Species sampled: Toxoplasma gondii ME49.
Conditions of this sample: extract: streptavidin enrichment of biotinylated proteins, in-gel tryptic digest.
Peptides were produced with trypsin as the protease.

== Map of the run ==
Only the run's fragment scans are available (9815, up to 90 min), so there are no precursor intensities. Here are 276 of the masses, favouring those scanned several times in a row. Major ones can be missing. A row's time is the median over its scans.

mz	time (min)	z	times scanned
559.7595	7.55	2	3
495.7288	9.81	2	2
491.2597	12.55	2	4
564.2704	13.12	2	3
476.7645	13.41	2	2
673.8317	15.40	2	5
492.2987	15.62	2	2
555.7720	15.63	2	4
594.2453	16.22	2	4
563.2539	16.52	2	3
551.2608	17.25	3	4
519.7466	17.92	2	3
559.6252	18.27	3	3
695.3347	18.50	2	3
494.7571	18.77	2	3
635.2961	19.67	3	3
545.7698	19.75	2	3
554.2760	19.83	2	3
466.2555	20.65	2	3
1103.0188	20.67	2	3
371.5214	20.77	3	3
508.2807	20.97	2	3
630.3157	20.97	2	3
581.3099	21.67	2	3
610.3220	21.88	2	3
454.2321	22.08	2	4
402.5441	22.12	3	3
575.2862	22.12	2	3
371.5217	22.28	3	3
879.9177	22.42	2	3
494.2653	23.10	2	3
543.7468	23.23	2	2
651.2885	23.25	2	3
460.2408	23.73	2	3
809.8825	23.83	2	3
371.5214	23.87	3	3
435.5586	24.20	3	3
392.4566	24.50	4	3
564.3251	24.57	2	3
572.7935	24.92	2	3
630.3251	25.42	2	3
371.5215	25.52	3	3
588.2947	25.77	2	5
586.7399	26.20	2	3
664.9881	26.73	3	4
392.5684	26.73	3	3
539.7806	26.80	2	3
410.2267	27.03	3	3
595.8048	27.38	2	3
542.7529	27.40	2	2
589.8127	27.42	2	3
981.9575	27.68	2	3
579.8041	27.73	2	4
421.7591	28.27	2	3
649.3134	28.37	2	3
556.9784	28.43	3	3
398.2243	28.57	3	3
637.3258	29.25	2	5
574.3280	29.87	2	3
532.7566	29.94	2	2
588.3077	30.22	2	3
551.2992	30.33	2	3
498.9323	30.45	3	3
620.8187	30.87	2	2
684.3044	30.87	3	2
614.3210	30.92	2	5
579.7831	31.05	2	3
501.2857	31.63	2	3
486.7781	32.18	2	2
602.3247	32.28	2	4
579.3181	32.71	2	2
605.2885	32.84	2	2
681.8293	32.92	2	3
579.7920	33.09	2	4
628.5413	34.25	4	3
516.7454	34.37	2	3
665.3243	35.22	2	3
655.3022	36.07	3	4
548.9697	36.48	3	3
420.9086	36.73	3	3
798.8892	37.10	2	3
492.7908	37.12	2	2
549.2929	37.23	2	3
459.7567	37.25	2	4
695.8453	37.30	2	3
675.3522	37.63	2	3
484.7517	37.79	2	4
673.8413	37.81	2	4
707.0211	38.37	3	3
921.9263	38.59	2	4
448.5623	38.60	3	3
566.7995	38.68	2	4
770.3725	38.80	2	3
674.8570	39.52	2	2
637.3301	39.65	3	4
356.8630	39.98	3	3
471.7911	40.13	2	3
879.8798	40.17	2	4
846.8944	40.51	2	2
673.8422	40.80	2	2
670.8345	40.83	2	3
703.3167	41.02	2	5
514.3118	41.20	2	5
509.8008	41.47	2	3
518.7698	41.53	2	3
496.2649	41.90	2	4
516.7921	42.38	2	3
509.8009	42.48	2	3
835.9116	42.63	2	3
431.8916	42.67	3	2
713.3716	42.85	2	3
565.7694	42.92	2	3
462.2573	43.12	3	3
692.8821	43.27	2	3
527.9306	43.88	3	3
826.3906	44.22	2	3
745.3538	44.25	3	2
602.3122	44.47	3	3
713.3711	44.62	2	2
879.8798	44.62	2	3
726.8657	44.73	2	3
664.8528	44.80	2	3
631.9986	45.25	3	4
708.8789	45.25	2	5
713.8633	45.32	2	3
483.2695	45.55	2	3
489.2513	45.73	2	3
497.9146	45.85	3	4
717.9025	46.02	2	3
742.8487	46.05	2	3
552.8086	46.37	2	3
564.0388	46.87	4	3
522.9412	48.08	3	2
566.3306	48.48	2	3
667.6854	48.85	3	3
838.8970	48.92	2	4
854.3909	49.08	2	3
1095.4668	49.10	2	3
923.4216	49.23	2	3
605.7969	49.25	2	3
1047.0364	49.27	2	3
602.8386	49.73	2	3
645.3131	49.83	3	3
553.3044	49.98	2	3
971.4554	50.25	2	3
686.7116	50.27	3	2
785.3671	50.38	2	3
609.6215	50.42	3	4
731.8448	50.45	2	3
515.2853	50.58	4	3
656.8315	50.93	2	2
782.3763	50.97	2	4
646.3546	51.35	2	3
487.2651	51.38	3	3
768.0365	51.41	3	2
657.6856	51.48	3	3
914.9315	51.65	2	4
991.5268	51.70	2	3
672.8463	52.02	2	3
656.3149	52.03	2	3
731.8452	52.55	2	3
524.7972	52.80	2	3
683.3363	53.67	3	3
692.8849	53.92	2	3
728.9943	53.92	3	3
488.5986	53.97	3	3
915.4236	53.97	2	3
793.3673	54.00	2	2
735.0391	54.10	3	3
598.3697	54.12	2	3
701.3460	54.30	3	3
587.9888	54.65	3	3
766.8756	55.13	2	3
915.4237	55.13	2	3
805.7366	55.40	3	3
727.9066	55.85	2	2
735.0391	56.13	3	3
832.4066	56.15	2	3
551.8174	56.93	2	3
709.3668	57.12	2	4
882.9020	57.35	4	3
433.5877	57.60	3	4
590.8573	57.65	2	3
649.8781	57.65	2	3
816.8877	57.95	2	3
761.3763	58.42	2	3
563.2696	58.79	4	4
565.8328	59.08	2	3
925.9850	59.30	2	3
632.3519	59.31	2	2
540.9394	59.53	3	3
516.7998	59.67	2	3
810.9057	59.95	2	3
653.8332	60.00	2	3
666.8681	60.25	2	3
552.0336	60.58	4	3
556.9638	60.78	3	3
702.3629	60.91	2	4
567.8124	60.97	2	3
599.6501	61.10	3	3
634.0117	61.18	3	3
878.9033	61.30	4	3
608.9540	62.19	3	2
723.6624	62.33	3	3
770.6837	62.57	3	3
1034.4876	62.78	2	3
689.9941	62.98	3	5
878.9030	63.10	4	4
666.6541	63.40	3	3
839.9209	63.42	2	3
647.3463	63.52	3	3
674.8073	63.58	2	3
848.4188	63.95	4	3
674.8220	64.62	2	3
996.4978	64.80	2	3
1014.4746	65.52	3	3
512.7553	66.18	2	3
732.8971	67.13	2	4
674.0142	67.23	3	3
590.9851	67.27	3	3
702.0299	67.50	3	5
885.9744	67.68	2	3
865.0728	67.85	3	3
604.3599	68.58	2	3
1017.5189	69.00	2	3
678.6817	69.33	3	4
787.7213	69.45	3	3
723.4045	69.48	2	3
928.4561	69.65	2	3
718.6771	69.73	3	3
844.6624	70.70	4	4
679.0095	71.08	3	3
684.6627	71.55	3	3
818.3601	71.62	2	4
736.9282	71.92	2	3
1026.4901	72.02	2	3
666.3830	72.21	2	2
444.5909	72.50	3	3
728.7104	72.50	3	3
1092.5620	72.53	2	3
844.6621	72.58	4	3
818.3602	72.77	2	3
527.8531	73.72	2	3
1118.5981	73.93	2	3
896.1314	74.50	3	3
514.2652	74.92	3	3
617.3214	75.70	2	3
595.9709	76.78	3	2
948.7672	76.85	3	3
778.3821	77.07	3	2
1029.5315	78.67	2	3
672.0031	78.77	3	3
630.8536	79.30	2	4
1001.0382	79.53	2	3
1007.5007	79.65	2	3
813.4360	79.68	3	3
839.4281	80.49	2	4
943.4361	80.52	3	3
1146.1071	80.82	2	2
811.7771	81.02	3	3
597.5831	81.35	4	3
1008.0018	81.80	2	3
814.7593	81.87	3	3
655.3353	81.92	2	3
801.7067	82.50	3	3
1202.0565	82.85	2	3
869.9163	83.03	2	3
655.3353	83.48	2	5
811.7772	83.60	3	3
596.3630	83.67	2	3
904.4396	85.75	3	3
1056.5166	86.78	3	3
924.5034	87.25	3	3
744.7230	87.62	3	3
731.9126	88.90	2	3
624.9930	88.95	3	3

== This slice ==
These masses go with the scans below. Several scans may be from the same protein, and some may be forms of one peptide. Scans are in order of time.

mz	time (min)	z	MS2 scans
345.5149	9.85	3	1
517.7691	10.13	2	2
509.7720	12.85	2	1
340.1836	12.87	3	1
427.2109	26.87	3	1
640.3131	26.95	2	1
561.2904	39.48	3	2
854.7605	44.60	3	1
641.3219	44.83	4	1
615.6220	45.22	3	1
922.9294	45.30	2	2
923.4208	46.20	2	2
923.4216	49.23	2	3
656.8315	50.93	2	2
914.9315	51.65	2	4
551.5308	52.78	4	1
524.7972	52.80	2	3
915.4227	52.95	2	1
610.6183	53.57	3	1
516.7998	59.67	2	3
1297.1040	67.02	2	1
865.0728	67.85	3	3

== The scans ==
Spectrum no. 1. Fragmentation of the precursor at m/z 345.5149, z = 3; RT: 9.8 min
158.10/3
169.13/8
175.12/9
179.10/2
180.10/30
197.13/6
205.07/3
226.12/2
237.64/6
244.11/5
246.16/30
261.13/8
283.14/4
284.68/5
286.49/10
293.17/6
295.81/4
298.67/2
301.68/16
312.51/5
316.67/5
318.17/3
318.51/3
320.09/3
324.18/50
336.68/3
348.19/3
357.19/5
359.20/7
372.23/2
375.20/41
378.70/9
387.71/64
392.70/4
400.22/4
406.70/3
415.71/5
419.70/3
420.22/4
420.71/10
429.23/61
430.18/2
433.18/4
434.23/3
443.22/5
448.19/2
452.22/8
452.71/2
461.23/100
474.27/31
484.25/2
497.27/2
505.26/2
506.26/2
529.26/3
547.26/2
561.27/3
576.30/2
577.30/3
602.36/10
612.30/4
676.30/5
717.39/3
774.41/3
Peptide matches:
1) LM(+15.99)GDKVEAR, 99%
Source protein: pyruvate carboxylase (TGME49_284190, S8F846)
Labelled peaks: y1 at 175.12; y2 at 246.16; y3 at 375.20; y4 at 474.27; y4 2+ at 237.64; y5 at 602.36; y5 2+ at 301.68; y6 at 717.39; y6 2+ at 359.20; y7 at 774.41; y7 2+ at 387.71; y8 2+ at 461.23; b2 at 261.13; b4 at 433.18; b5 at 561.27; y3-H2O at 357.19; y3-H2O 2+ at 179.10; y5-NH3 2+ at 293.17; y7-H2O 2+ at 378.70; y8-CH4SO 2+ at 429.23; y8-H2O 2+ at 452.22; y8-NH3 2+ at 452.71; b2-CH4SO at 197.13; b5-CH4SO at 497.27; precursor-CH4SO 3+ at 324.18; internal-M(+15.99)G at 205.07; internal-M(+15.99)GD at 320.09; internal-GDKV at 400.22

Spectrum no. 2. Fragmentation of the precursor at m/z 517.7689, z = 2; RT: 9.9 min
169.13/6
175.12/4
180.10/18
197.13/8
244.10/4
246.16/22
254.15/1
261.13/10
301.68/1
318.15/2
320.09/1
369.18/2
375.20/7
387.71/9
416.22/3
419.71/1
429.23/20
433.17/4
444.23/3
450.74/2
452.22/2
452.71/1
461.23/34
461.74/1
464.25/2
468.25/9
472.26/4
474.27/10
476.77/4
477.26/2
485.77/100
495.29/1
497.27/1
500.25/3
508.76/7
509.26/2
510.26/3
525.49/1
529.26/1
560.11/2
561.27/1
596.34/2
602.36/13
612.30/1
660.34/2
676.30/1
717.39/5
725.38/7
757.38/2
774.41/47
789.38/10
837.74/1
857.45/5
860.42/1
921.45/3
The same neutral mass as scan 1, in a different charge state and at about the same time. Shared peaks include scan 1's y3, y4, y5, y5 2+, y6, y7, y7 2+ and y8 2+.
Peptide matches:
1) LM(+15.99)GDKVEAR, 99%
Source protein: pyruvate carboxylase (TGME49_284190, S8F846)
Labelled peaks: y1 at 175.12; y2 at 246.16; y3 at 375.20; y4 at 474.27; y5 at 602.36; y5 2+ at 301.68; y6 at 717.39; y7 at 774.41; y7 2+ at 387.71; y8 at 921.45; y8 2+ at 461.23; b2 at 261.13; b3 at 318.15; b4 at 433.17; b5 at 561.27; b6 at 660.34; b7 at 789.38; b8 at 860.42; y7-NH3 at 757.38; y8-CH4SO at 857.45; y8-CH4SO 2+ at 429.23; y8-H2O 2+ at 452.22; y8-NH3 2+ at 452.71; b2-CH4SO at 197.13; b3-CH4SO at 254.15; b4-CH4SO at 369.18; b6-CH4SO at 596.34; b7-CH4SO at 725.38; precursor-CH4SO 2+ at 485.77; precursor-H2O 2+ at 508.76; precursor-NH3 2+ at 509.26; internal-M(+15.99)GD at 320.09

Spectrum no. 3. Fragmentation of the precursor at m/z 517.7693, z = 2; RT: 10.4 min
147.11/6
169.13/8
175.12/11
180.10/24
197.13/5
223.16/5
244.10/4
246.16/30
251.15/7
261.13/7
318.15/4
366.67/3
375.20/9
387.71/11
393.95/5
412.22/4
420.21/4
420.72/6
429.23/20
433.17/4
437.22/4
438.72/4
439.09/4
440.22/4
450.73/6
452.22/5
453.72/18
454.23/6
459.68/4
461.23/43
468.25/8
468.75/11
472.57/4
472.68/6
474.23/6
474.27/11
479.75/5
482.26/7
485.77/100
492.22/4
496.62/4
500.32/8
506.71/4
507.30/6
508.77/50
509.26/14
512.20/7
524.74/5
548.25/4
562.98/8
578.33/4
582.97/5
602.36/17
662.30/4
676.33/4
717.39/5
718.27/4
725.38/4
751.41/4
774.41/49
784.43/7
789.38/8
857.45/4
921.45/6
Same precursor as scan 2. The peaks in common include scan 2's y3, y4, y5, y6, y7, y7 2+, y8 and y8 2+.
Peptide matches:
1) LM(+15.99)GDKVEAR, 99%
Source protein: pyruvate carboxylase (TGME49_284190, S8F846)
Labelled peaks: y1 at 175.12; y2 at 246.16; y3 at 375.20; y4 at 474.27; y5 at 602.36; y6 at 717.39; y7 at 774.41; y7 2+ at 387.71; y8 at 921.45; y8 2+ at 461.23; b2 at 261.13; b3 at 318.15; b4 at 433.17; b7 at 789.38; y8-CH4SO at 857.45; y8-CH4SO 2+ at 429.23; y8-H2O 2+ at 452.22; b2-CH4SO at 197.13; b7-CH4SO at 725.38; precursor-CH4SO 2+ at 485.77; precursor-H2O 2+ at 508.77; precursor-NH3 2+ at 509.26

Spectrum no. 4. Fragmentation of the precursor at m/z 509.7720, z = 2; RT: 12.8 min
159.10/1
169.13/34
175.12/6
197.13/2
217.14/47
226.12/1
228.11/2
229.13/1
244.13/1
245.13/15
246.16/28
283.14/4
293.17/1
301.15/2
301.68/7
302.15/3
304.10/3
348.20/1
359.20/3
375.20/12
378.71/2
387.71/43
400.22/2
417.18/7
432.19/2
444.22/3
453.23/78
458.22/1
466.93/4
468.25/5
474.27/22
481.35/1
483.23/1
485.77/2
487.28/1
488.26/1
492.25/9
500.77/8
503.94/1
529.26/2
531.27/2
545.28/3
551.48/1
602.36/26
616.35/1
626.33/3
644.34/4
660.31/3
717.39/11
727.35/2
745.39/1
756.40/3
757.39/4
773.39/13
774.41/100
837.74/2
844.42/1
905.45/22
Relative to scan 1, this peptide measures about 15.99 Da lighter. The peaks in common include scan 1's y3, y4, y5, y5 2+, y6, y6 2+, y7 and y7 2+. Moved by the same mass, divided by the ion's charge: that scan's b2 to 245.13, b4 to 417.18, b5 to 545.28, y8 2+ to 453.23.
Peptide matches:
1) LMGDKVEAR, 99%
Source protein: pyruvate carboxylase (TGME49_284190, S8F846)
Labelled peaks: y1 at 175.12; y2 at 246.16; y3 at 375.20; y4 at 474.27; y5 at 602.36; y5 2+ at 301.68; y6 at 717.39; y6 2+ at 359.20; y7 at 774.41; y7 2+ at 387.71; y8 at 905.45; y8 2+ at 453.23; b2 at 245.13; b3 at 302.15; b4 at 417.18; b5 at 545.28; b6 at 644.34; b7 at 773.39; b8 at 844.42; y2-NH3 at 229.13; y5-NH3 2+ at 293.17; y7-H2O at 756.40; y7-NH3 at 757.39; y7-H2O 2+ at 378.71; y8-H2O 2+ at 444.22; b6-H2O at 626.33; a2 at 217.14; a6 at 616.35; a7 at 745.39; precursor-H2O 2+ at 500.77; internal-GDK at 301.15; internal-GDKV at 400.22; internal-MGDK at 432.19

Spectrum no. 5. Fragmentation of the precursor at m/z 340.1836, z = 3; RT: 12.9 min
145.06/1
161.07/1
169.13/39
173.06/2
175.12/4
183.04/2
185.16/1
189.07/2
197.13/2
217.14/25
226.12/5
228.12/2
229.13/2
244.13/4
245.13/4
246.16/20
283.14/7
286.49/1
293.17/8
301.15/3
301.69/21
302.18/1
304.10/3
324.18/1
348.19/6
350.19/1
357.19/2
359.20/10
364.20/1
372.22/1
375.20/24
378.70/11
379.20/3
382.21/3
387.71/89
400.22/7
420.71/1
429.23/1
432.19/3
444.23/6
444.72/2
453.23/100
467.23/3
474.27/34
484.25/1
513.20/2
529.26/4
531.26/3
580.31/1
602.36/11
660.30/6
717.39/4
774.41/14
The same neutral mass as scan 4, at another charge and at about the same time. The peaks in common include that scan's y4, y5, y5 2+, y6, y6 2+, y7, y7 2+ and y8 2+.
Peptide matches:
1) LMGDKVEAR, 99%
Source protein: pyruvate carboxylase (TGME49_284190, S8F846)
Labelled peaks: y1 at 175.12; y2 at 246.16; y3 at 375.20; y4 at 474.27; y5 at 602.36; y5 2+ at 301.69; y6 at 717.39; y6 2+ at 359.20; y7 at 774.41; y7 2+ at 387.71; y8 2+ at 453.23; b2 at 245.13; y2-NH3 at 229.13; y3-H2O at 357.19; y5-NH3 2+ at 293.17; y6-H2O 2+ at 350.19; y7-H2O 2+ at 378.70; y7-NH3 2+ at 379.20; y8-H2O 2+ at 444.23; y8-NH3 2+ at 444.72; a2 at 217.14; internal-GD-CO at 145.06; internal-MG-CO at 161.07; internal-GD at 173.06; internal-MG at 189.07; internal-DK at 244.13; internal-GDK at 301.15; internal-MGD at 304.10; internal-GDKV at 400.22; internal-MGDK at 432.19

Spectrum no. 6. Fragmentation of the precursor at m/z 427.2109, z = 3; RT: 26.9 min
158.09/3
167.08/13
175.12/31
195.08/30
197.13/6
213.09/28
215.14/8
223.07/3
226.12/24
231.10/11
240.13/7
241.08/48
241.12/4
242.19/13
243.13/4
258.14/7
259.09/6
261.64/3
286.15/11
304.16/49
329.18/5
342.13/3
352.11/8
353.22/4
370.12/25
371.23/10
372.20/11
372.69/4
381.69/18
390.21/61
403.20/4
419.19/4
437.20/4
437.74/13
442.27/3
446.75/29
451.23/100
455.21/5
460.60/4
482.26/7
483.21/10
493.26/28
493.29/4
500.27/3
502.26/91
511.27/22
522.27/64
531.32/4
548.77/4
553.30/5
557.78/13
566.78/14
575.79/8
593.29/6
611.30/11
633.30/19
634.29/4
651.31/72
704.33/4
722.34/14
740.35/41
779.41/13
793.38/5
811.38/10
Peptide matches:
1) EEELKEAFER, 99%
Source protein: pyruvate carboxylase (TGME49_284190, S8F846)
Labelled peaks: y1 at 175.12; y2 at 304.16; y3 at 451.23; y3 2+ at 226.12; y4 at 522.27; y4 2+ at 261.64; y5 at 651.31; y6 at 779.41; y6 2+ at 390.21; y7 2+ at 446.75; y8 2+ at 511.27; y9 2+ at 575.79; b2 at 259.09; y1-NH3 at 158.09; y2-H2O at 286.15; y5-H2O at 633.30; y6-NH3 2+ at 381.69; y7-H2O 2+ at 437.74; y8-H2O 2+ at 502.26; y9-H2O 2+ at 566.78; b2-H2O at 241.08; b3-H2O at 370.12; b4-H2O at 483.21; b5-H2O at 611.30; b6-H2O at 740.35; b7-H2O at 811.38; a2 at 231.10; internal-EL-CO at 215.14; internal-KE-H2O at 240.13; internal-LK at 242.19; internal-EL at 243.13; internal-KE at 258.14; internal-KEA at 329.18; internal-ELK-H2O at 353.22; internal-ELK at 371.23; internal-LKEA at 442.27; internal-EELK at 500.27

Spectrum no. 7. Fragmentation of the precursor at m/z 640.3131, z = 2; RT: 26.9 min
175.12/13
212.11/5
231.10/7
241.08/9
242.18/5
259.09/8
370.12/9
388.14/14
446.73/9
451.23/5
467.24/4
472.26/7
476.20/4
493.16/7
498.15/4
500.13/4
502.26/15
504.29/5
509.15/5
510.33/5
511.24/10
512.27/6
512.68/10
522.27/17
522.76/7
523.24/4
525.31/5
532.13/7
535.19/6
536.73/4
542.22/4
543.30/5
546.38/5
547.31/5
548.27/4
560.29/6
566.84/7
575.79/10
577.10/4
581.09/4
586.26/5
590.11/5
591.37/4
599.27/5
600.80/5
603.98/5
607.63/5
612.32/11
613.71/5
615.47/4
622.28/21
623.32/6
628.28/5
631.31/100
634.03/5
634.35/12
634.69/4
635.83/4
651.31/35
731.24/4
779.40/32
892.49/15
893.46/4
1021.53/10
Same neutral mass as scan 6, at another charge and at about the same time. Recurring here: scan 6's b2, y1, y3, y4, y5, y6 and y9 2+.
Peptide matches:
1) EEELKEAFER, 99%
Source protein: pyruvate carboxylase (TGME49_284190, S8F846)
Labelled peaks: y1 at 175.12; y3 at 451.23; y4 at 522.27; y5 at 651.31; y6 at 779.40; y7 at 892.49; y8 at 1021.53; y9 2+ at 575.79; b2 at 259.09; b3 at 388.14; y8-H2O 2+ at 502.26; b2-H2O at 241.08; b3-H2O at 370.12; a2 at 231.10; precursor-H2O 2+ at 631.31

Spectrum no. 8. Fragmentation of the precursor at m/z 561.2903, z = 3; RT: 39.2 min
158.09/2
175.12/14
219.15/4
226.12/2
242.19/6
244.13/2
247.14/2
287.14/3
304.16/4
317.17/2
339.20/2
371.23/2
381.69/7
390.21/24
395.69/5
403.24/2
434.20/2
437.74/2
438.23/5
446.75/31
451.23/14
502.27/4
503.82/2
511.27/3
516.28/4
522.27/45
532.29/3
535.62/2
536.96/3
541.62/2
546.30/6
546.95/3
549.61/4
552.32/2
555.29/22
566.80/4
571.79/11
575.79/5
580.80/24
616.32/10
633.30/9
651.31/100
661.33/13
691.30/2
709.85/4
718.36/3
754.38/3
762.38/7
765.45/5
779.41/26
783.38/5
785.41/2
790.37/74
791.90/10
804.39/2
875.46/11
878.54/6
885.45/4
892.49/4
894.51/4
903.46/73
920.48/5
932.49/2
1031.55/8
Compared with scan 7, this peptide measures about 402.24 Da heavier. Recurring here: scan 7's y1, y3, y4, y5, y6, y7 and y9 2+. Shifted by that mass: that scan's b2 to 661.33 (b5 here), b3 to 790.37 (b6 here).
Peptide matches:
1) VFREEELKEAFER, 99%
Source protein: pyruvate carboxylase (TGME49_284190, S8F846)
Labelled peaks: y1 at 175.12; y2 at 304.16; y3 at 451.23; y3 2+ at 226.12; y4 at 522.27; y5 at 651.31; y6 at 779.41; y6 2+ at 390.21; y7 at 892.49; y7 2+ at 446.75; y8 2+ at 511.27; y9 2+ at 575.79; y11 2+ at 718.36; y12 2+ at 791.90; b2 at 247.14; b3 at 403.24; b4 at 532.29; b5 at 661.33; b6 at 790.37; b6 2+ at 395.69; b7 at 903.46; b8 at 1031.55; b8 2+ at 516.28; b9 2+ at 580.80; b10 2+ at 616.32; b12 2+ at 754.38; y1-NH3 at 158.09; y2-NH3 at 287.14; y3-NH3 at 434.20; y5-H2O at 633.30; y6-NH3 at 762.38; y6-NH3 2+ at 381.69; y7-NH3 at 875.46; y7-H2O 2+ at 437.74; y7-NH3 2+ at 438.23; y8-H2O 2+ at 502.27; y11-NH3 2+ at 709.85; y12-NH3 2+ at 783.38; b7-H2O at 885.45; b9-H2O 2+ at 571.79; a2 at 219.15; precursor-H2O 3+ at 555.29; internal-LK at 242.19; internal-ELK at 371.23

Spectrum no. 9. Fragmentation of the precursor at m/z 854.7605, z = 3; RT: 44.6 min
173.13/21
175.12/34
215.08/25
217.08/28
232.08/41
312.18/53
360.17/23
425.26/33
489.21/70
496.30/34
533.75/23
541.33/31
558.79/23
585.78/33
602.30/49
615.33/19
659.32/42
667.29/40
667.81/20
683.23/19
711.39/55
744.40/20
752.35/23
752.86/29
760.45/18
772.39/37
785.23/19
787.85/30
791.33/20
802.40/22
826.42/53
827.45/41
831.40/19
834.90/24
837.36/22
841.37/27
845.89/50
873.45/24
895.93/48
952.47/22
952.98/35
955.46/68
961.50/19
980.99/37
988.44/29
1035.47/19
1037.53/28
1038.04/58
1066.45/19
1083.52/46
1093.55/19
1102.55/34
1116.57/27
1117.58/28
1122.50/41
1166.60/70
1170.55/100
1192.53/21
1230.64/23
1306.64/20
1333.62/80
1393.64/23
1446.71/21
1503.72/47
Peptide matches:
1) AC(+57.02)KELGITSVGIYSQEDSQALHR, 99%
Source protein: pyruvate carboxylase (TGME49_284190, S8F846)
Labelled peaks: y1 at 175.12; y2 at 312.18; y3 at 425.26; y4 at 496.30; y6 at 711.39; y7 at 826.42; y8 at 955.46; y9 at 1083.52; y10 at 1170.55; y10 2+ at 585.78; y11 at 1333.62; y12 at 1446.71; y13 at 1503.72; y16 2+ at 895.93; y17 2+ at 952.47; y18 2+ at 980.99; y19 2+ at 1037.53; b3 at 360.17; b4 at 489.21; b5 at 602.30; b6 at 659.32; b7 at 772.39; b8 at 873.45; b11 at 1116.57; b11 2+ at 558.79; b12 2+ at 615.33; y9-NH3 2+ at 533.75; y20-NH3 2+ at 1093.55; a7 at 744.40; y17 2+ iso1 at 952.98; y19 2+ iso1 at 1038.04; b11 iso1 at 1117.58

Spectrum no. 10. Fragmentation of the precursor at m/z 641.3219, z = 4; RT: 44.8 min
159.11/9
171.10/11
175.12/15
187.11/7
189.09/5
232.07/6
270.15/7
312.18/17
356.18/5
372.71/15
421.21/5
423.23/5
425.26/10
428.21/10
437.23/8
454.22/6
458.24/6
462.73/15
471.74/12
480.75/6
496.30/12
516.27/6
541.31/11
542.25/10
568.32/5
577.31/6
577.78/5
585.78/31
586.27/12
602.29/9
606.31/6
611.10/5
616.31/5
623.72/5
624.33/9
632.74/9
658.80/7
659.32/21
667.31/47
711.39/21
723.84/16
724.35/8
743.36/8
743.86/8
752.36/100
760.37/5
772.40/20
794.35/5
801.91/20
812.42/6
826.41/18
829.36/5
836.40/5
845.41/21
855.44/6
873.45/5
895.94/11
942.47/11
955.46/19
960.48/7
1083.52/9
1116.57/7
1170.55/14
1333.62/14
Same neutral mass as scan 9, at another charge and at about the same time. The peaks in common include that scan's y6, y7, y8, y9, y10, y10 2+, y11 and y16 2+.
Peptide matches:
1) AC(+57.02)KELGITSVGIYSQEDSQALHR, 99%
Source protein: pyruvate carboxylase (TGME49_284190, S8F846)
Labelled peaks: y2 at 312.18; y3 at 425.26; y4 at 496.30; y6 at 711.39; y7 at 826.41; y8 at 955.46; y9 at 1083.52; y10 at 1170.55; y10 2+ at 585.78; y11 at 1333.62; y11 2+ at 667.31; y13 2+ at 752.36; y14 2+ at 801.91; y15 2+ at 845.41; y16 2+ at 895.94; b2 at 232.07; b5 at 602.29; b6 at 659.32; b7 at 772.40; b8 at 873.45; b8 2+ at 437.23; b9 at 960.48; b9 2+ at 480.75; b11 at 1116.57; y11-NH3 2+ at 658.80; y13-H2O 2+ at 743.36; y13-NH3 2+ at 743.86; y15-H2O 2+ at 836.40; b8-H2O at 855.44; b9-H2O at 942.47; b9-H2O 2+ at 471.74; internal-TS at 189.09; internal-GIYS at 421.21

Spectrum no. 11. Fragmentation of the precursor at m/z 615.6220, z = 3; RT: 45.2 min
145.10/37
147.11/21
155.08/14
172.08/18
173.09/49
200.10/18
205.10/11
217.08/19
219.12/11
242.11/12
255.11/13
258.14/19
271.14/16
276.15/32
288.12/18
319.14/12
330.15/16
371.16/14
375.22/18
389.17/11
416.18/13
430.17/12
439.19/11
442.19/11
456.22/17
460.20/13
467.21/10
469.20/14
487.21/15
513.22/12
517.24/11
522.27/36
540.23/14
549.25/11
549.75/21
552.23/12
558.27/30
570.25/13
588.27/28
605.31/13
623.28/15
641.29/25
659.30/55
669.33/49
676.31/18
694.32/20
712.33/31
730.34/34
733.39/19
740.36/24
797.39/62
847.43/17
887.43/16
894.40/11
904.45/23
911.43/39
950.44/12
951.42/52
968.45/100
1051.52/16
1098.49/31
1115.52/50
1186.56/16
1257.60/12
Peptide matches:
1) ATSEAQAAFGNGAM(+15.99)FVEK, 99%
Source protein: pyruvate carboxylase (TGME49_284190, S8F846)
Labelled peaks: y1 at 147.11; y3 at 375.22; y5 at 669.33; y6 at 740.36; y7 at 797.39; y8 at 911.43; y8 2+ at 456.22; y9 at 968.45; y10 at 1115.52; y10 2+ at 558.27; y11 at 1186.56; y12 at 1257.60; b2 at 173.09; b4 at 389.17; b5 at 460.20; b6 at 588.27; b7 at 659.30; b8 at 730.34; y2-H2O at 258.14; y7-CH4SO at 733.39; y8-CH4SO at 847.43; y8-NH3 at 894.40; y9-CH4SO at 904.45; y9-H2O at 950.44; y9-NH3 at 951.42; y10-CH4SO at 1051.52; y10-NH3 at 1098.49; y10-NH3 2+ at 549.75; b3-H2O at 242.11; b4-H2O at 371.16; b5-H2O at 442.19; b6-H2O at 570.25; b7-H2O at 641.29; b8-H2O at 712.33; a2 at 145.10; internal-AQ at 200.10; internal-FG at 205.10; internal-SE at 217.08; internal-AQA at 271.14; internal-FGN at 319.14; internal-SEAQ at 416.18

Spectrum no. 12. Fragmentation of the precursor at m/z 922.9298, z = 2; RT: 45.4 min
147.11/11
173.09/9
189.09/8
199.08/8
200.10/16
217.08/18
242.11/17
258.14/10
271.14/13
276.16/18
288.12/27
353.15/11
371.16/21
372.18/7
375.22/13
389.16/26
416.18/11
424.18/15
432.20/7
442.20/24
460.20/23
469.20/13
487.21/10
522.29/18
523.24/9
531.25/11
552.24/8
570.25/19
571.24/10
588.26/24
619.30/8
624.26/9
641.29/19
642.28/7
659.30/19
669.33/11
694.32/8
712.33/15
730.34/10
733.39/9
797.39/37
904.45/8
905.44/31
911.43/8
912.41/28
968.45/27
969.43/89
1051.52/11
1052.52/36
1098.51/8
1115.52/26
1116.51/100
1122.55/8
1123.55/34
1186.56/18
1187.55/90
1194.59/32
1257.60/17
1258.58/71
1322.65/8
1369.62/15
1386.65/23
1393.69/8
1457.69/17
The same neutral mass as scan 11, in a different charge state and at about the same time. Recurring here: scan 11's y3, y5, y7, y8, y9, y10, y11 and y12.
Peptide matches:
1) ATSEAQAAFGNGAM(+15.99)FVEK, 99%
Source protein: pyruvate carboxylase (TGME49_284190, S8F846)
Labelled peaks: y1 at 147.11; y2 at 276.16; y3 at 375.22; y5 at 669.33; y7 at 797.39; y8 at 911.43; y9 at 968.45; y10 at 1115.52; y11 at 1186.56; y12 at 1257.60; b2 at 173.09; b4 at 389.16; b5 at 460.20; b6 at 588.26; b7 at 659.30; b8 at 730.34; y2-H2O at 258.14; y7-CH4SO at 733.39; y9-CH4SO at 904.45; y10-CH4SO at 1051.52; y11-CH4SO at 1122.55; b3-H2O at 242.11; b4-H2O at 371.16; b5-H2O at 442.20; b6-H2O at 570.25; b6-NH3 at 571.24; b7-H2O at 641.29; b7-NH3 at 642.28; b8-H2O at 712.33; internal-AQA at 271.14; internal-SEA at 288.12; internal-SEAQ at 416.18

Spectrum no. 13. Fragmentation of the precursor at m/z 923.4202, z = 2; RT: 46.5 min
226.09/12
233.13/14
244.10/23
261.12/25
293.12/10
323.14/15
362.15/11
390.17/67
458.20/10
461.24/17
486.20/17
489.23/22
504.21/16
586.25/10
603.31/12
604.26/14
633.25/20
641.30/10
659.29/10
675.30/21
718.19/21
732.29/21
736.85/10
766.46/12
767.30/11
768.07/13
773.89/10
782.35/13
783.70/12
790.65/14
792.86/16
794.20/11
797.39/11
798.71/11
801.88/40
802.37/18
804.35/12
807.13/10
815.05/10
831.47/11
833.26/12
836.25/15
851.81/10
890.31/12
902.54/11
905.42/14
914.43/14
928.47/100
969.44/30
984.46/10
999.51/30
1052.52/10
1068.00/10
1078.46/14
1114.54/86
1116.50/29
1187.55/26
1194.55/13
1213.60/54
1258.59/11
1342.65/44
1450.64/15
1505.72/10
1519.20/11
Compared with scan 12, the neutral mass is about 0.98 Da heavier. Shared peaks include that scan's b7 and y7. Moved by the same mass: scan 12's y9 to 969.44, y10 to 1116.50, y11 to 1187.55, y12 to 1258.59.
Peptide matches:
1) ATSEAQAAFGN(+0.98)GAM(+15.99)FVEK, 55%
Source protein: pyruvate carboxylase (TGME49_284190, S8F846), if the peptide is right
Labelled peaks: y7 at 797.39; y9 at 969.44; y10 at 1116.50; y11 at 1187.55; y12 at 1258.59; b7 at 659.29; b7-H2O at 641.30

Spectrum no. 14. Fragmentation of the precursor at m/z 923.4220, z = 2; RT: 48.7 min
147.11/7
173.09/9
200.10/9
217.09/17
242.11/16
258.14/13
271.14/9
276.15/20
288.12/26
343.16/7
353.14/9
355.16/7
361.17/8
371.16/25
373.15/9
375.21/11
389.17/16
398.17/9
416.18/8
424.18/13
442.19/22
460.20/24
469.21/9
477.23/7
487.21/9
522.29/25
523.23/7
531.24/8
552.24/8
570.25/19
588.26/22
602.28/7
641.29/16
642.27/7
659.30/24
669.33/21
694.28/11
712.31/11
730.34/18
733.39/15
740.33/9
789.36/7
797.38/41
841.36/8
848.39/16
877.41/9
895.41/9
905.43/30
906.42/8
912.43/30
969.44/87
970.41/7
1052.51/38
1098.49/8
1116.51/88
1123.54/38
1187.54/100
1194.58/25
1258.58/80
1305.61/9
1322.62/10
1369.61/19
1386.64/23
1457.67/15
Compared with scan 12, the neutral mass is about 0.98 Da heavier. Recurring here: scan 12's b5, b6, b7, b8, y1, y2, y5 and y7. Shifted by that mass: that scan's y9 to 969.44, y10 to 1116.51, y11 to 1187.54, y12 to 1258.58.
Peptide matches:
1) ATSEAQAAFGN(+0.98)GAM(+15.99)FVEK, 98%
Source protein: pyruvate carboxylase (TGME49_284190, S8F846)
Labelled peaks: y1 at 147.11; y2 at 276.15; y4 at 522.29; y5 at 669.33; y7 at 797.38; y9 at 969.44; y10 at 1116.51; y11 at 1187.54; y12 at 1258.58; y13 at 1386.64; y14 at 1457.67; b2 at 173.09; b4 at 389.17; b5 at 460.20; b6 at 588.26; b7 at 659.30; b8 at 730.34; b9 at 877.41; y2-H2O at 258.14; y7-CH4SO at 733.39; y10-CH4SO at 1052.51; y10-H2O at 1098.49; y11-CH4SO at 1123.54; y12-CH4SO at 1194.58; y13-NH3 at 1369.61; b3-H2O at 242.11; b4-H2O at 371.16; b5-H2O at 442.19; b6-H2O at 570.25; b7-H2O at 641.29; b7-NH3 at 642.27; a4 at 361.17; internal-AQ at 200.10; internal-AQA at 271.14; internal-SEA at 288.12; internal-SEAQ at 416.18

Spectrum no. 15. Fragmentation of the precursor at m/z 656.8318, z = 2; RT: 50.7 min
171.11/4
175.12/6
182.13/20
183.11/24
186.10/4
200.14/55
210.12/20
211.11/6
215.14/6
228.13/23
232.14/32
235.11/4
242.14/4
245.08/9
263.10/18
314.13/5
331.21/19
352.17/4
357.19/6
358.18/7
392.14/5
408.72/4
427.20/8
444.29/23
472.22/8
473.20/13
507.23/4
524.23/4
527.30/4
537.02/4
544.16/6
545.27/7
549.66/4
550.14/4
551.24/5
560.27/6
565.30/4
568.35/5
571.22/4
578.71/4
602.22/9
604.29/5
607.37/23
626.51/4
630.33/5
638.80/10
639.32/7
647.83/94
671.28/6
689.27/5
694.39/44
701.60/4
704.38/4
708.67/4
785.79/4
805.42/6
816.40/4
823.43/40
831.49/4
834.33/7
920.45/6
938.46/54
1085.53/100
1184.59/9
Peptide matches:
1) QVFDESYLVGR, 99%
Source protein: pyruvate carboxylase (TGME49_284190, S8F846)
Labelled peaks: y1 at 175.12; y2 at 232.14; y3 at 331.21; y4 at 444.29; y6 at 694.39; y7 at 823.43; y8 at 938.46; y9 at 1085.53; y10 at 1184.59; b2 at 228.13; y7-H2O at 805.42; y8-H2O at 920.45; b2-H2O at 210.12; b3-H2O at 357.19; b3-NH3 at 358.18; b4-NH3 at 473.20; b6-NH3 at 689.27; a2 at 200.14; precursor-H2O 2+ at 647.83; internal-FD-CO at 235.11; internal-DE at 245.08; internal-FD at 263.10; internal-FDE at 392.14

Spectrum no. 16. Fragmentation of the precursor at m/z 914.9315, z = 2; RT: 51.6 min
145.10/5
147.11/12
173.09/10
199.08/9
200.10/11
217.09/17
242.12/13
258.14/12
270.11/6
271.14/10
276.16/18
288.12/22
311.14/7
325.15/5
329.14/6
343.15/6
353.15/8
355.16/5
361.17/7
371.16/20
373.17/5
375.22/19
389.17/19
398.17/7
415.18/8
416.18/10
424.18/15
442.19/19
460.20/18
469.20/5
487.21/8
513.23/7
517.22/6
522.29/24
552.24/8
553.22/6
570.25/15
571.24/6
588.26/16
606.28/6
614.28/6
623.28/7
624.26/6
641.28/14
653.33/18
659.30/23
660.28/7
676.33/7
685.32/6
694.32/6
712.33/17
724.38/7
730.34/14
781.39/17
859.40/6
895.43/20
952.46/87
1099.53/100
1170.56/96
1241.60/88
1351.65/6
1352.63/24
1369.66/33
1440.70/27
Against scan 11, this peptide measures about 16.00 Da lighter. The peaks in common include scan 11's b2, b4, b5, b6, b7, b8, y1 and y3. Shifted by that mass: scan 11's y5 to 653.33, y7 to 781.39, y8 to 895.43, y9 to 952.46, y10 to 1099.53.
Peptide matches:
1) ATSEAQAAFGNGAMFVEK, 99%
Source protein: pyruvate carboxylase (TGME49_284190, S8F846)
Labelled peaks: y1 at 147.11; y2 at 276.16; y3 at 375.22; y4 at 522.29; y5 at 653.33; y7 at 781.39; y8 at 895.43; y9 at 952.46; y10 at 1099.53; y11 at 1170.56; y12 at 1241.60; y13 at 1369.66; y14 at 1440.70; b2 at 173.09; b4 at 389.17; b5 at 460.20; b6 at 588.26; b7 at 659.30; b8 at 730.34; y2-H2O at 258.14; y13-H2O at 1351.65; y13-NH3 at 1352.63; y13-H2O 2+ at 676.33; b3-H2O at 242.12; b4-H2O at 371.16; b5-H2O at 442.19; b6-H2O at 570.25; b6-NH3 at 571.24; b8-H2O at 712.33; b9-H2O at 859.40; a2 at 145.10; a4 at 361.17; internal-AQ at 200.10; internal-AQA at 271.14; internal-SEA at 288.12; internal-EAQ-H2O at 311.14; internal-EAQ at 329.14; internal-SEAQ at 416.18

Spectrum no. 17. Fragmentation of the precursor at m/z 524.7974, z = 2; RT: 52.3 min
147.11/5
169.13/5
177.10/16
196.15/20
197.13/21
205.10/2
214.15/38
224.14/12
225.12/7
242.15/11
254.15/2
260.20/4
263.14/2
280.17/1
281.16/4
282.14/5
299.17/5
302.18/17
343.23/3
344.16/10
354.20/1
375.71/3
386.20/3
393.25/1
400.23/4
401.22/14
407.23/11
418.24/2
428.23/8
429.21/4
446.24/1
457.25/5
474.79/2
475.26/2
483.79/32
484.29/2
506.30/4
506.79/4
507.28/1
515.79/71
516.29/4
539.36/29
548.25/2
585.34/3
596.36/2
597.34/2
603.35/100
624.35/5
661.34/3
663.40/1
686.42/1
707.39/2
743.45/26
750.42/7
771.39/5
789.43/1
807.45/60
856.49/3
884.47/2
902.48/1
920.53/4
Peptide matches:
1) QIGFPVM(+15.99)LK, 99%
Source protein: pyruvate carboxylase (TGME49_284190, S8F846)
Labelled peaks: y1 at 147.11; y2 at 260.20; y3 at 407.23; y4 at 506.30; y5 at 603.35; y5 2+ at 302.18; y6 at 750.42; y6 2+ at 375.71; y7 at 807.45; y8 at 920.53; b2 at 242.15; b3 at 299.17; b4 at 446.24; b8 at 902.48; y3-CH4SO at 343.23; y5-CH4SO at 539.36; y6-CH4SO at 686.42; y7-CH4SO at 743.45; b2-H2O at 224.14; b2-NH3 at 225.12; b3-H2O at 281.16; b3-NH3 at 282.14; b4-H2O at 428.23; b4-NH3 at 429.21; b6-H2O at 624.35; b7-H2O at 771.39; b8-H2O at 884.47; a2 at 214.15; a4 at 418.24; precursor-H2O 2+ at 515.79; precursor-NH3 2+ at 516.29; internal-PV-CO at 169.13; internal-GF-CO at 177.10; internal-PV at 197.13; internal-GF at 205.10; internal-PVM(+15.99) at 344.16; internal-GFPV at 401.22; internal-PVM(+15.99)L at 457.25

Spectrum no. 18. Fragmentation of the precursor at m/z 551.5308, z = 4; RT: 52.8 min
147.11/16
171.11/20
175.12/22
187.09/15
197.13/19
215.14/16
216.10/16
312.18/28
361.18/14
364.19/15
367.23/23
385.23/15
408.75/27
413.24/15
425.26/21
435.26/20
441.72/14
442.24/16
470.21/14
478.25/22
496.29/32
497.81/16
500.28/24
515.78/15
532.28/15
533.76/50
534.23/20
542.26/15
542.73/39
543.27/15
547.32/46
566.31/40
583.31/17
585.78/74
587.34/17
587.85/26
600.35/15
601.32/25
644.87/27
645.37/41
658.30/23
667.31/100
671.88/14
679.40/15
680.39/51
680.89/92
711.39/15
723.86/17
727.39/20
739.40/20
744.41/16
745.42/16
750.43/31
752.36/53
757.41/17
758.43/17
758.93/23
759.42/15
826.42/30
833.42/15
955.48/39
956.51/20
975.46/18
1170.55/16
Against scan 10, the neutral mass is about 359.16 Da lighter. Shared peaks include that scan's y3, y4, y6, y7, y10, y10 2+, y11 2+ and y13 2+. Shifted by that mass: that scan's b7 to 413.24 (b4 here), b9 to 601.32 (b6 here), b11 to 757.41 (b8 here).
Peptide matches:
1) ELGITSVGIYSQEDSQALHR, 99%
Source protein: pyruvate carboxylase (TGME49_284190, S8F846)
Labelled peaks: y1 at 175.12; y2 at 312.18; y3 at 425.26; y4 at 496.29; y6 at 711.39; y7 at 826.42; y9 2+ at 542.26; y10 at 1170.55; y10 2+ at 585.78; y11 2+ at 667.31; y13 2+ at 752.36; b4 at 413.24; b6 at 601.32; b8 at 757.41; y11-H2O 2+ at 658.30; b6-H2O at 583.31; b8-H2O at 739.40; a2 at 215.14; internal-IYS at 364.19

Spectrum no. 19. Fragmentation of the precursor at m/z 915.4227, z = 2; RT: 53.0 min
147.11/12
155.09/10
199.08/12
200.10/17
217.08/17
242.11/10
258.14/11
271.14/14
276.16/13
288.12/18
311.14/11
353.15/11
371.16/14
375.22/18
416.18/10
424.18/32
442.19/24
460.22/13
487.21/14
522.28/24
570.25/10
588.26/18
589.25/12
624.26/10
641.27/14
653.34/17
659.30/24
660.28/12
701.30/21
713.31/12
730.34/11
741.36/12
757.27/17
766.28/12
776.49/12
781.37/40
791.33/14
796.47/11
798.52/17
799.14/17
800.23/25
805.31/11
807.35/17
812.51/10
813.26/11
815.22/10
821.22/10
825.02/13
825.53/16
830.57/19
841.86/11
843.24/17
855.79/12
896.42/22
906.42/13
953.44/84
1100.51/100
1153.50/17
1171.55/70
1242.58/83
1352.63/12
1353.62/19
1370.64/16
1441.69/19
Compared with scan 16, the neutral mass is about 0.98 Da heavier. Shared peaks include scan 16's b6, b7, b8, y1, y2 and y3. Moved by the same mass: scan 16's y8 to 896.42, y9 to 953.44, y10 to 1100.51, y11 to 1171.55, y12 to 1242.58.
Peptide matches:
1) ATSEAQAAFGN(+0.98)GAMFVEK, 90%
Source protein: pyruvate carboxylase (TGME49_284190, S8F846)
Labelled peaks: y1 at 147.11; y2 at 276.16; y3 at 375.22; y8 at 896.42; y9 at 953.44; y10 at 1100.51; y11 at 1171.55; y12 at 1242.58; y13 at 1370.64; y14 at 1441.69; b6 at 588.26; b7 at 659.30; b8 at 730.34; y2-H2O at 258.14; y13-H2O at 1352.63; y13-NH3 at 1353.62; b3-H2O at 242.11; b4-H2O at 371.16; b5-H2O at 442.19; b6-H2O at 570.25; b8-NH3 at 713.31; precursor-H2O 2+ at 906.42; internal-SE at 217.08; internal-AQA at 271.14

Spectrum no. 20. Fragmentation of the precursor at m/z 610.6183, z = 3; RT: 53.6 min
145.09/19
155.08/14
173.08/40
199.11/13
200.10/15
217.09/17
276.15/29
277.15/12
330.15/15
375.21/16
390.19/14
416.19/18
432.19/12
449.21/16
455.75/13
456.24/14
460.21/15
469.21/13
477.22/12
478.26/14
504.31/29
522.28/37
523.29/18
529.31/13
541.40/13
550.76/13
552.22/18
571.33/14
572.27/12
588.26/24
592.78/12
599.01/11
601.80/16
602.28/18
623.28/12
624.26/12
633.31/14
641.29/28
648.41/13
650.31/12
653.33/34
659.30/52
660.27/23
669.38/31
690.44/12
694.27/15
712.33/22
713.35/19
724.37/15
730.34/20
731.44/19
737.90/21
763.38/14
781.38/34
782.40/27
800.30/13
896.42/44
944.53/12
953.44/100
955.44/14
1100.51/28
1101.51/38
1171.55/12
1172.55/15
Same neutral mass as scan 19, at another charge. Shared peaks include scan 19's b6, b7, b8, y2, y8, y9, y10 and y11.
Peptide matches:
1) ATSEAQAAFGN(+0.98)GAMFVEK, 99%
Source protein: pyruvate carboxylase (TGME49_284190, S8F846)
Labelled peaks: y2 at 276.15; y5 at 653.33; y6 at 724.37; y8 at 896.42; y9 at 953.44; y9 2+ at 477.22; y10 at 1100.51; y10 2+ at 550.76; y11 at 1171.55; b5 at 460.21; b6 at 588.26; b7 at 659.30; b8 at 730.34; y7-H2O at 763.38; b2-H2O at 155.08; b7-H2O at 641.29; b8-H2O at 712.33; y10 iso1 at 1101.51; y11 iso1 at 1172.55

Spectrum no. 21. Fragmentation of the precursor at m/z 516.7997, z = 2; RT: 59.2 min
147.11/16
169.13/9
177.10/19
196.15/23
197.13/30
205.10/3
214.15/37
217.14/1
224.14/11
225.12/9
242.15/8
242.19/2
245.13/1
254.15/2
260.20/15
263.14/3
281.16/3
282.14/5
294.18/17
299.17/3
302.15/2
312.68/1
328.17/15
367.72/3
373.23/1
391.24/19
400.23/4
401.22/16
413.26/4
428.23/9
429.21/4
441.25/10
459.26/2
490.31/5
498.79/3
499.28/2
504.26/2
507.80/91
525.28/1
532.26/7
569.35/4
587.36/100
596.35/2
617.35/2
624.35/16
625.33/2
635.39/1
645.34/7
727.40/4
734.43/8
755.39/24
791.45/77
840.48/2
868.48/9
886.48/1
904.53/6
Compared with scan 17, the neutral mass is about 16.00 Da lighter. The peaks in common include scan 17's b2, b3, y1 and y2. Shifted by that mass, divided by the ion's charge: scan 17's b8 to 886.48, y3 to 391.24, y4 to 490.31, y5 to 587.36, y5 2+ to 294.18.
Peptide matches:
1) QIGFPVMLK, 99%
Source protein: pyruvate carboxylase (TGME49_284190, S8F846)
Labelled peaks: y1 at 147.11; y2 at 260.20; y3 at 391.24; y4 at 490.31; y5 at 587.36; y5 2+ at 294.18; y6 at 734.43; y6 2+ at 367.72; y7 at 791.45; y8 at 904.53; b2 at 242.15; b3 at 299.17; b8 at 886.48; y2-H2O at 242.19; y3-H2O at 373.23; b2-H2O at 224.14; b2-NH3 at 225.12; b3-H2O at 281.16; b3-NH3 at 282.14; b4-H2O at 428.23; b4-NH3 at 429.21; b5-H2O at 525.28; b6-H2O at 624.35; b6-NH3 at 625.33; b7-H2O at 755.39; b8-H2O at 868.48; a2 at 214.15; precursor-H2O 2+ at 507.80; internal-PV-CO at 169.13; internal-GF-CO at 177.10; internal-PV at 197.13; internal-GF at 205.10; internal-ML-CO at 217.14; internal-ML at 245.13; internal-GFP at 302.15; internal-PVM at 328.17; internal-GFPV at 401.22; internal-PVML at 441.25

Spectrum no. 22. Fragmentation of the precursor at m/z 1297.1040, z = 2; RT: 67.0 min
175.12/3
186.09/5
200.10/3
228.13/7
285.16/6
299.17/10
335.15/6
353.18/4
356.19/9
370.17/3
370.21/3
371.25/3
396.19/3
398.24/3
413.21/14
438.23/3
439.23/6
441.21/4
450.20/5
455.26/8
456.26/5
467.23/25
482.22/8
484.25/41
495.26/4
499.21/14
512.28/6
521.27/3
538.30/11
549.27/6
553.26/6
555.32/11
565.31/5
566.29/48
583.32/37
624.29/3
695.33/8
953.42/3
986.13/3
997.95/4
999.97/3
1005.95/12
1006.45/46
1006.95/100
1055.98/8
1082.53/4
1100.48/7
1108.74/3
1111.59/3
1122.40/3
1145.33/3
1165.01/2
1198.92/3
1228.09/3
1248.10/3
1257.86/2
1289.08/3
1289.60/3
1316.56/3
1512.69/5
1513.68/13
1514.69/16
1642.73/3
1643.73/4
Peptide matches:
1) ANVQAVPGTNEPVTDFEEAAAFC(+57.02)R, 99%
Source protein: pyruvate carboxylase (TGME49_284190, S8F846)
Labelled peaks: y1 at 175.12; y2 at 335.15; y3 at 482.22; y4 at 553.26; y5 at 624.29; y6 at 695.33; y8 at 953.42; y9 at 1100.48; y11 at 1316.56; y13 at 1512.69; y18 2+ at 1005.95; b2 at 186.09; b3 at 285.16; b4 at 413.21; b5 at 484.25; b6 at 583.32; b4-NH3 at 396.19; b5-NH3 at 467.23; b6-H2O at 565.31; b6-NH3 at 566.29; a5 at 456.26; a6 at 555.32; internal-QA at 200.10; internal-VQ at 228.13; internal-VQA at 299.17; internal-PGTN at 370.17; internal-VQAV at 398.24; internal-PGTNE at 499.21

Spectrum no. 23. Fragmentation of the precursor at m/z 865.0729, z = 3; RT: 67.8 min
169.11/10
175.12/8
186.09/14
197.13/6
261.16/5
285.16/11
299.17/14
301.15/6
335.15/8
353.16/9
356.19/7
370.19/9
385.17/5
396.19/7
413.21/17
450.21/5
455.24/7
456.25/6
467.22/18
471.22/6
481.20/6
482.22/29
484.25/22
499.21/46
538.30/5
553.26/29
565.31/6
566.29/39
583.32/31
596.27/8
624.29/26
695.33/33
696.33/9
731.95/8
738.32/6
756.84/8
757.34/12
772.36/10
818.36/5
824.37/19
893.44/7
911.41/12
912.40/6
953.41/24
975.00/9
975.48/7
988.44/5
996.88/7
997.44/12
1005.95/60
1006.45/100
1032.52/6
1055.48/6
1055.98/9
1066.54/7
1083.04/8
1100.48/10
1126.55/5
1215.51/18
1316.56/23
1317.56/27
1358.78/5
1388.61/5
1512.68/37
Same neutral mass as scan 22, in a different charge state. The peaks in common include scan 22's y4, y5, y6, y8, y9, y11, y13 and y18 2+.
Peptide matches:
1) ANVQAVPGTNEPVTDFEEAAAFC(+57.02)R, 99%
Source protein: pyruvate carboxylase (TGME49_284190, S8F846)
Labelled peaks: y1 at 175.12; y2 at 335.15; y3 at 482.22; y4 at 553.26; y5 at 624.29; y6 at 695.33; y7 at 824.37; y8 at 953.41; y9 at 1100.48; y10 at 1215.51; y11 at 1316.56; y13 at 1512.68; y13 2+ at 756.84; y18 2+ at 1005.95; y19 2+ at 1055.48; b2 at 186.09; b3 at 285.16; b5 at 484.25; b6 at 583.32; y18-NH3 2+ at 997.44; b4-NH3 at 396.19; b5-NH3 at 467.22; b6-H2O at 565.31; b6-NH3 at 566.29; internal-VP at 197.13; internal-VQA at 299.17; internal-PGTNE at 499.21; internal-PGTNEP at 596.27; y18 2+ iso1 at 1006.45; y19 2+ iso1 at 1055.98; y11 iso1 at 1317.56

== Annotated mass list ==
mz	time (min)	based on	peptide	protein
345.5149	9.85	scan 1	LM(+15.99)GDKVEAR	pyruvate carboxylase (S8F846)
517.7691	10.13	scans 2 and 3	LM(+15.99)GDKVEAR	pyruvate carboxylase (S8F846)
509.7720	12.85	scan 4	LMGDKVEAR	pyruvate carboxylase (S8F846)
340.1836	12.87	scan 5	LMGDKVEAR	pyruvate carboxylase (S8F846)
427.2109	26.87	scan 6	EEELKEAFER	pyruvate carboxylase (S8F846)
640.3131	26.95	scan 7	EEELKEAFER	pyruvate carboxylase (S8F846)
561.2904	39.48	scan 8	VFREEELKEAFER	pyruvate carboxylase (S8F846)
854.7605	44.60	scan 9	AC(+57.02)KELGITSVGIYSQEDSQALHR	pyruvate carboxylase (S8F846)
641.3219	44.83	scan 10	AC(+57.02)KELGITSVGIYSQEDSQALHR	pyruvate carboxylase (S8F846)
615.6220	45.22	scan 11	ATSEAQAAFGNGAM(+15.99)FVEK	pyruvate carboxylase (S8F846)
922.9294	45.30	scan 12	ATSEAQAAFGNGAM(+15.99)FVEK	pyruvate carboxylase (S8F846)
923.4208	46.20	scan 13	ATSEAQAAFGN(+0.98)GAM(+15.99)FVEK (uncertain)	pyruvate carboxylase (S8F846), if the peptide is right
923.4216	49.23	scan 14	ATSEAQAAFGN(+0.98)GAM(+15.99)FVEK	pyruvate carboxylase (S8F846)
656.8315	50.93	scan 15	QVFDESYLVGR	pyruvate carboxylase (S8F846)
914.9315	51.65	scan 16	ATSEAQAAFGNGAMFVEK	pyruvate carboxylase (S8F846)
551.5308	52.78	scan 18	ELGITSVGIYSQEDSQALHR	pyruvate carboxylase (S8F846)
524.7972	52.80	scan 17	QIGFPVM(+15.99)LK	pyruvate carboxylase (S8F846)
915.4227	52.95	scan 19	ATSEAQAAFGN(+0.98)GAMFVEK	pyruvate carboxylase (S8F846)
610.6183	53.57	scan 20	ATSEAQAAFGN(+0.98)GAMFVEK	pyruvate carboxylase (S8F846)
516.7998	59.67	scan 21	QIGFPVMLK	pyruvate carboxylase (S8F846)
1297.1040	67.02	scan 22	ANVQAVPGTNEPVTDFEEAAAFC(+57.02)R	pyruvate carboxylase (S8F846)
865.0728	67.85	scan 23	ANVQAVPGTNEPVTDFEEAAAFC(+57.02)R	pyruvate carboxylase (S8F846)

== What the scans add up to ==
- Scans 1, 2, 3, 4, 5, 6, 7, 8, 9, 10, 11, 12, 14, 15, 16, 17, 18, 19, 20, 21, 22 and 23: 9 peptides of pyruvate carboxylase (TGME49_284190, S8F846). These scans cover residues 228-261, 321-329, 335-367 and 380-410 of its 1391 residues. Scan 13 may belong here too.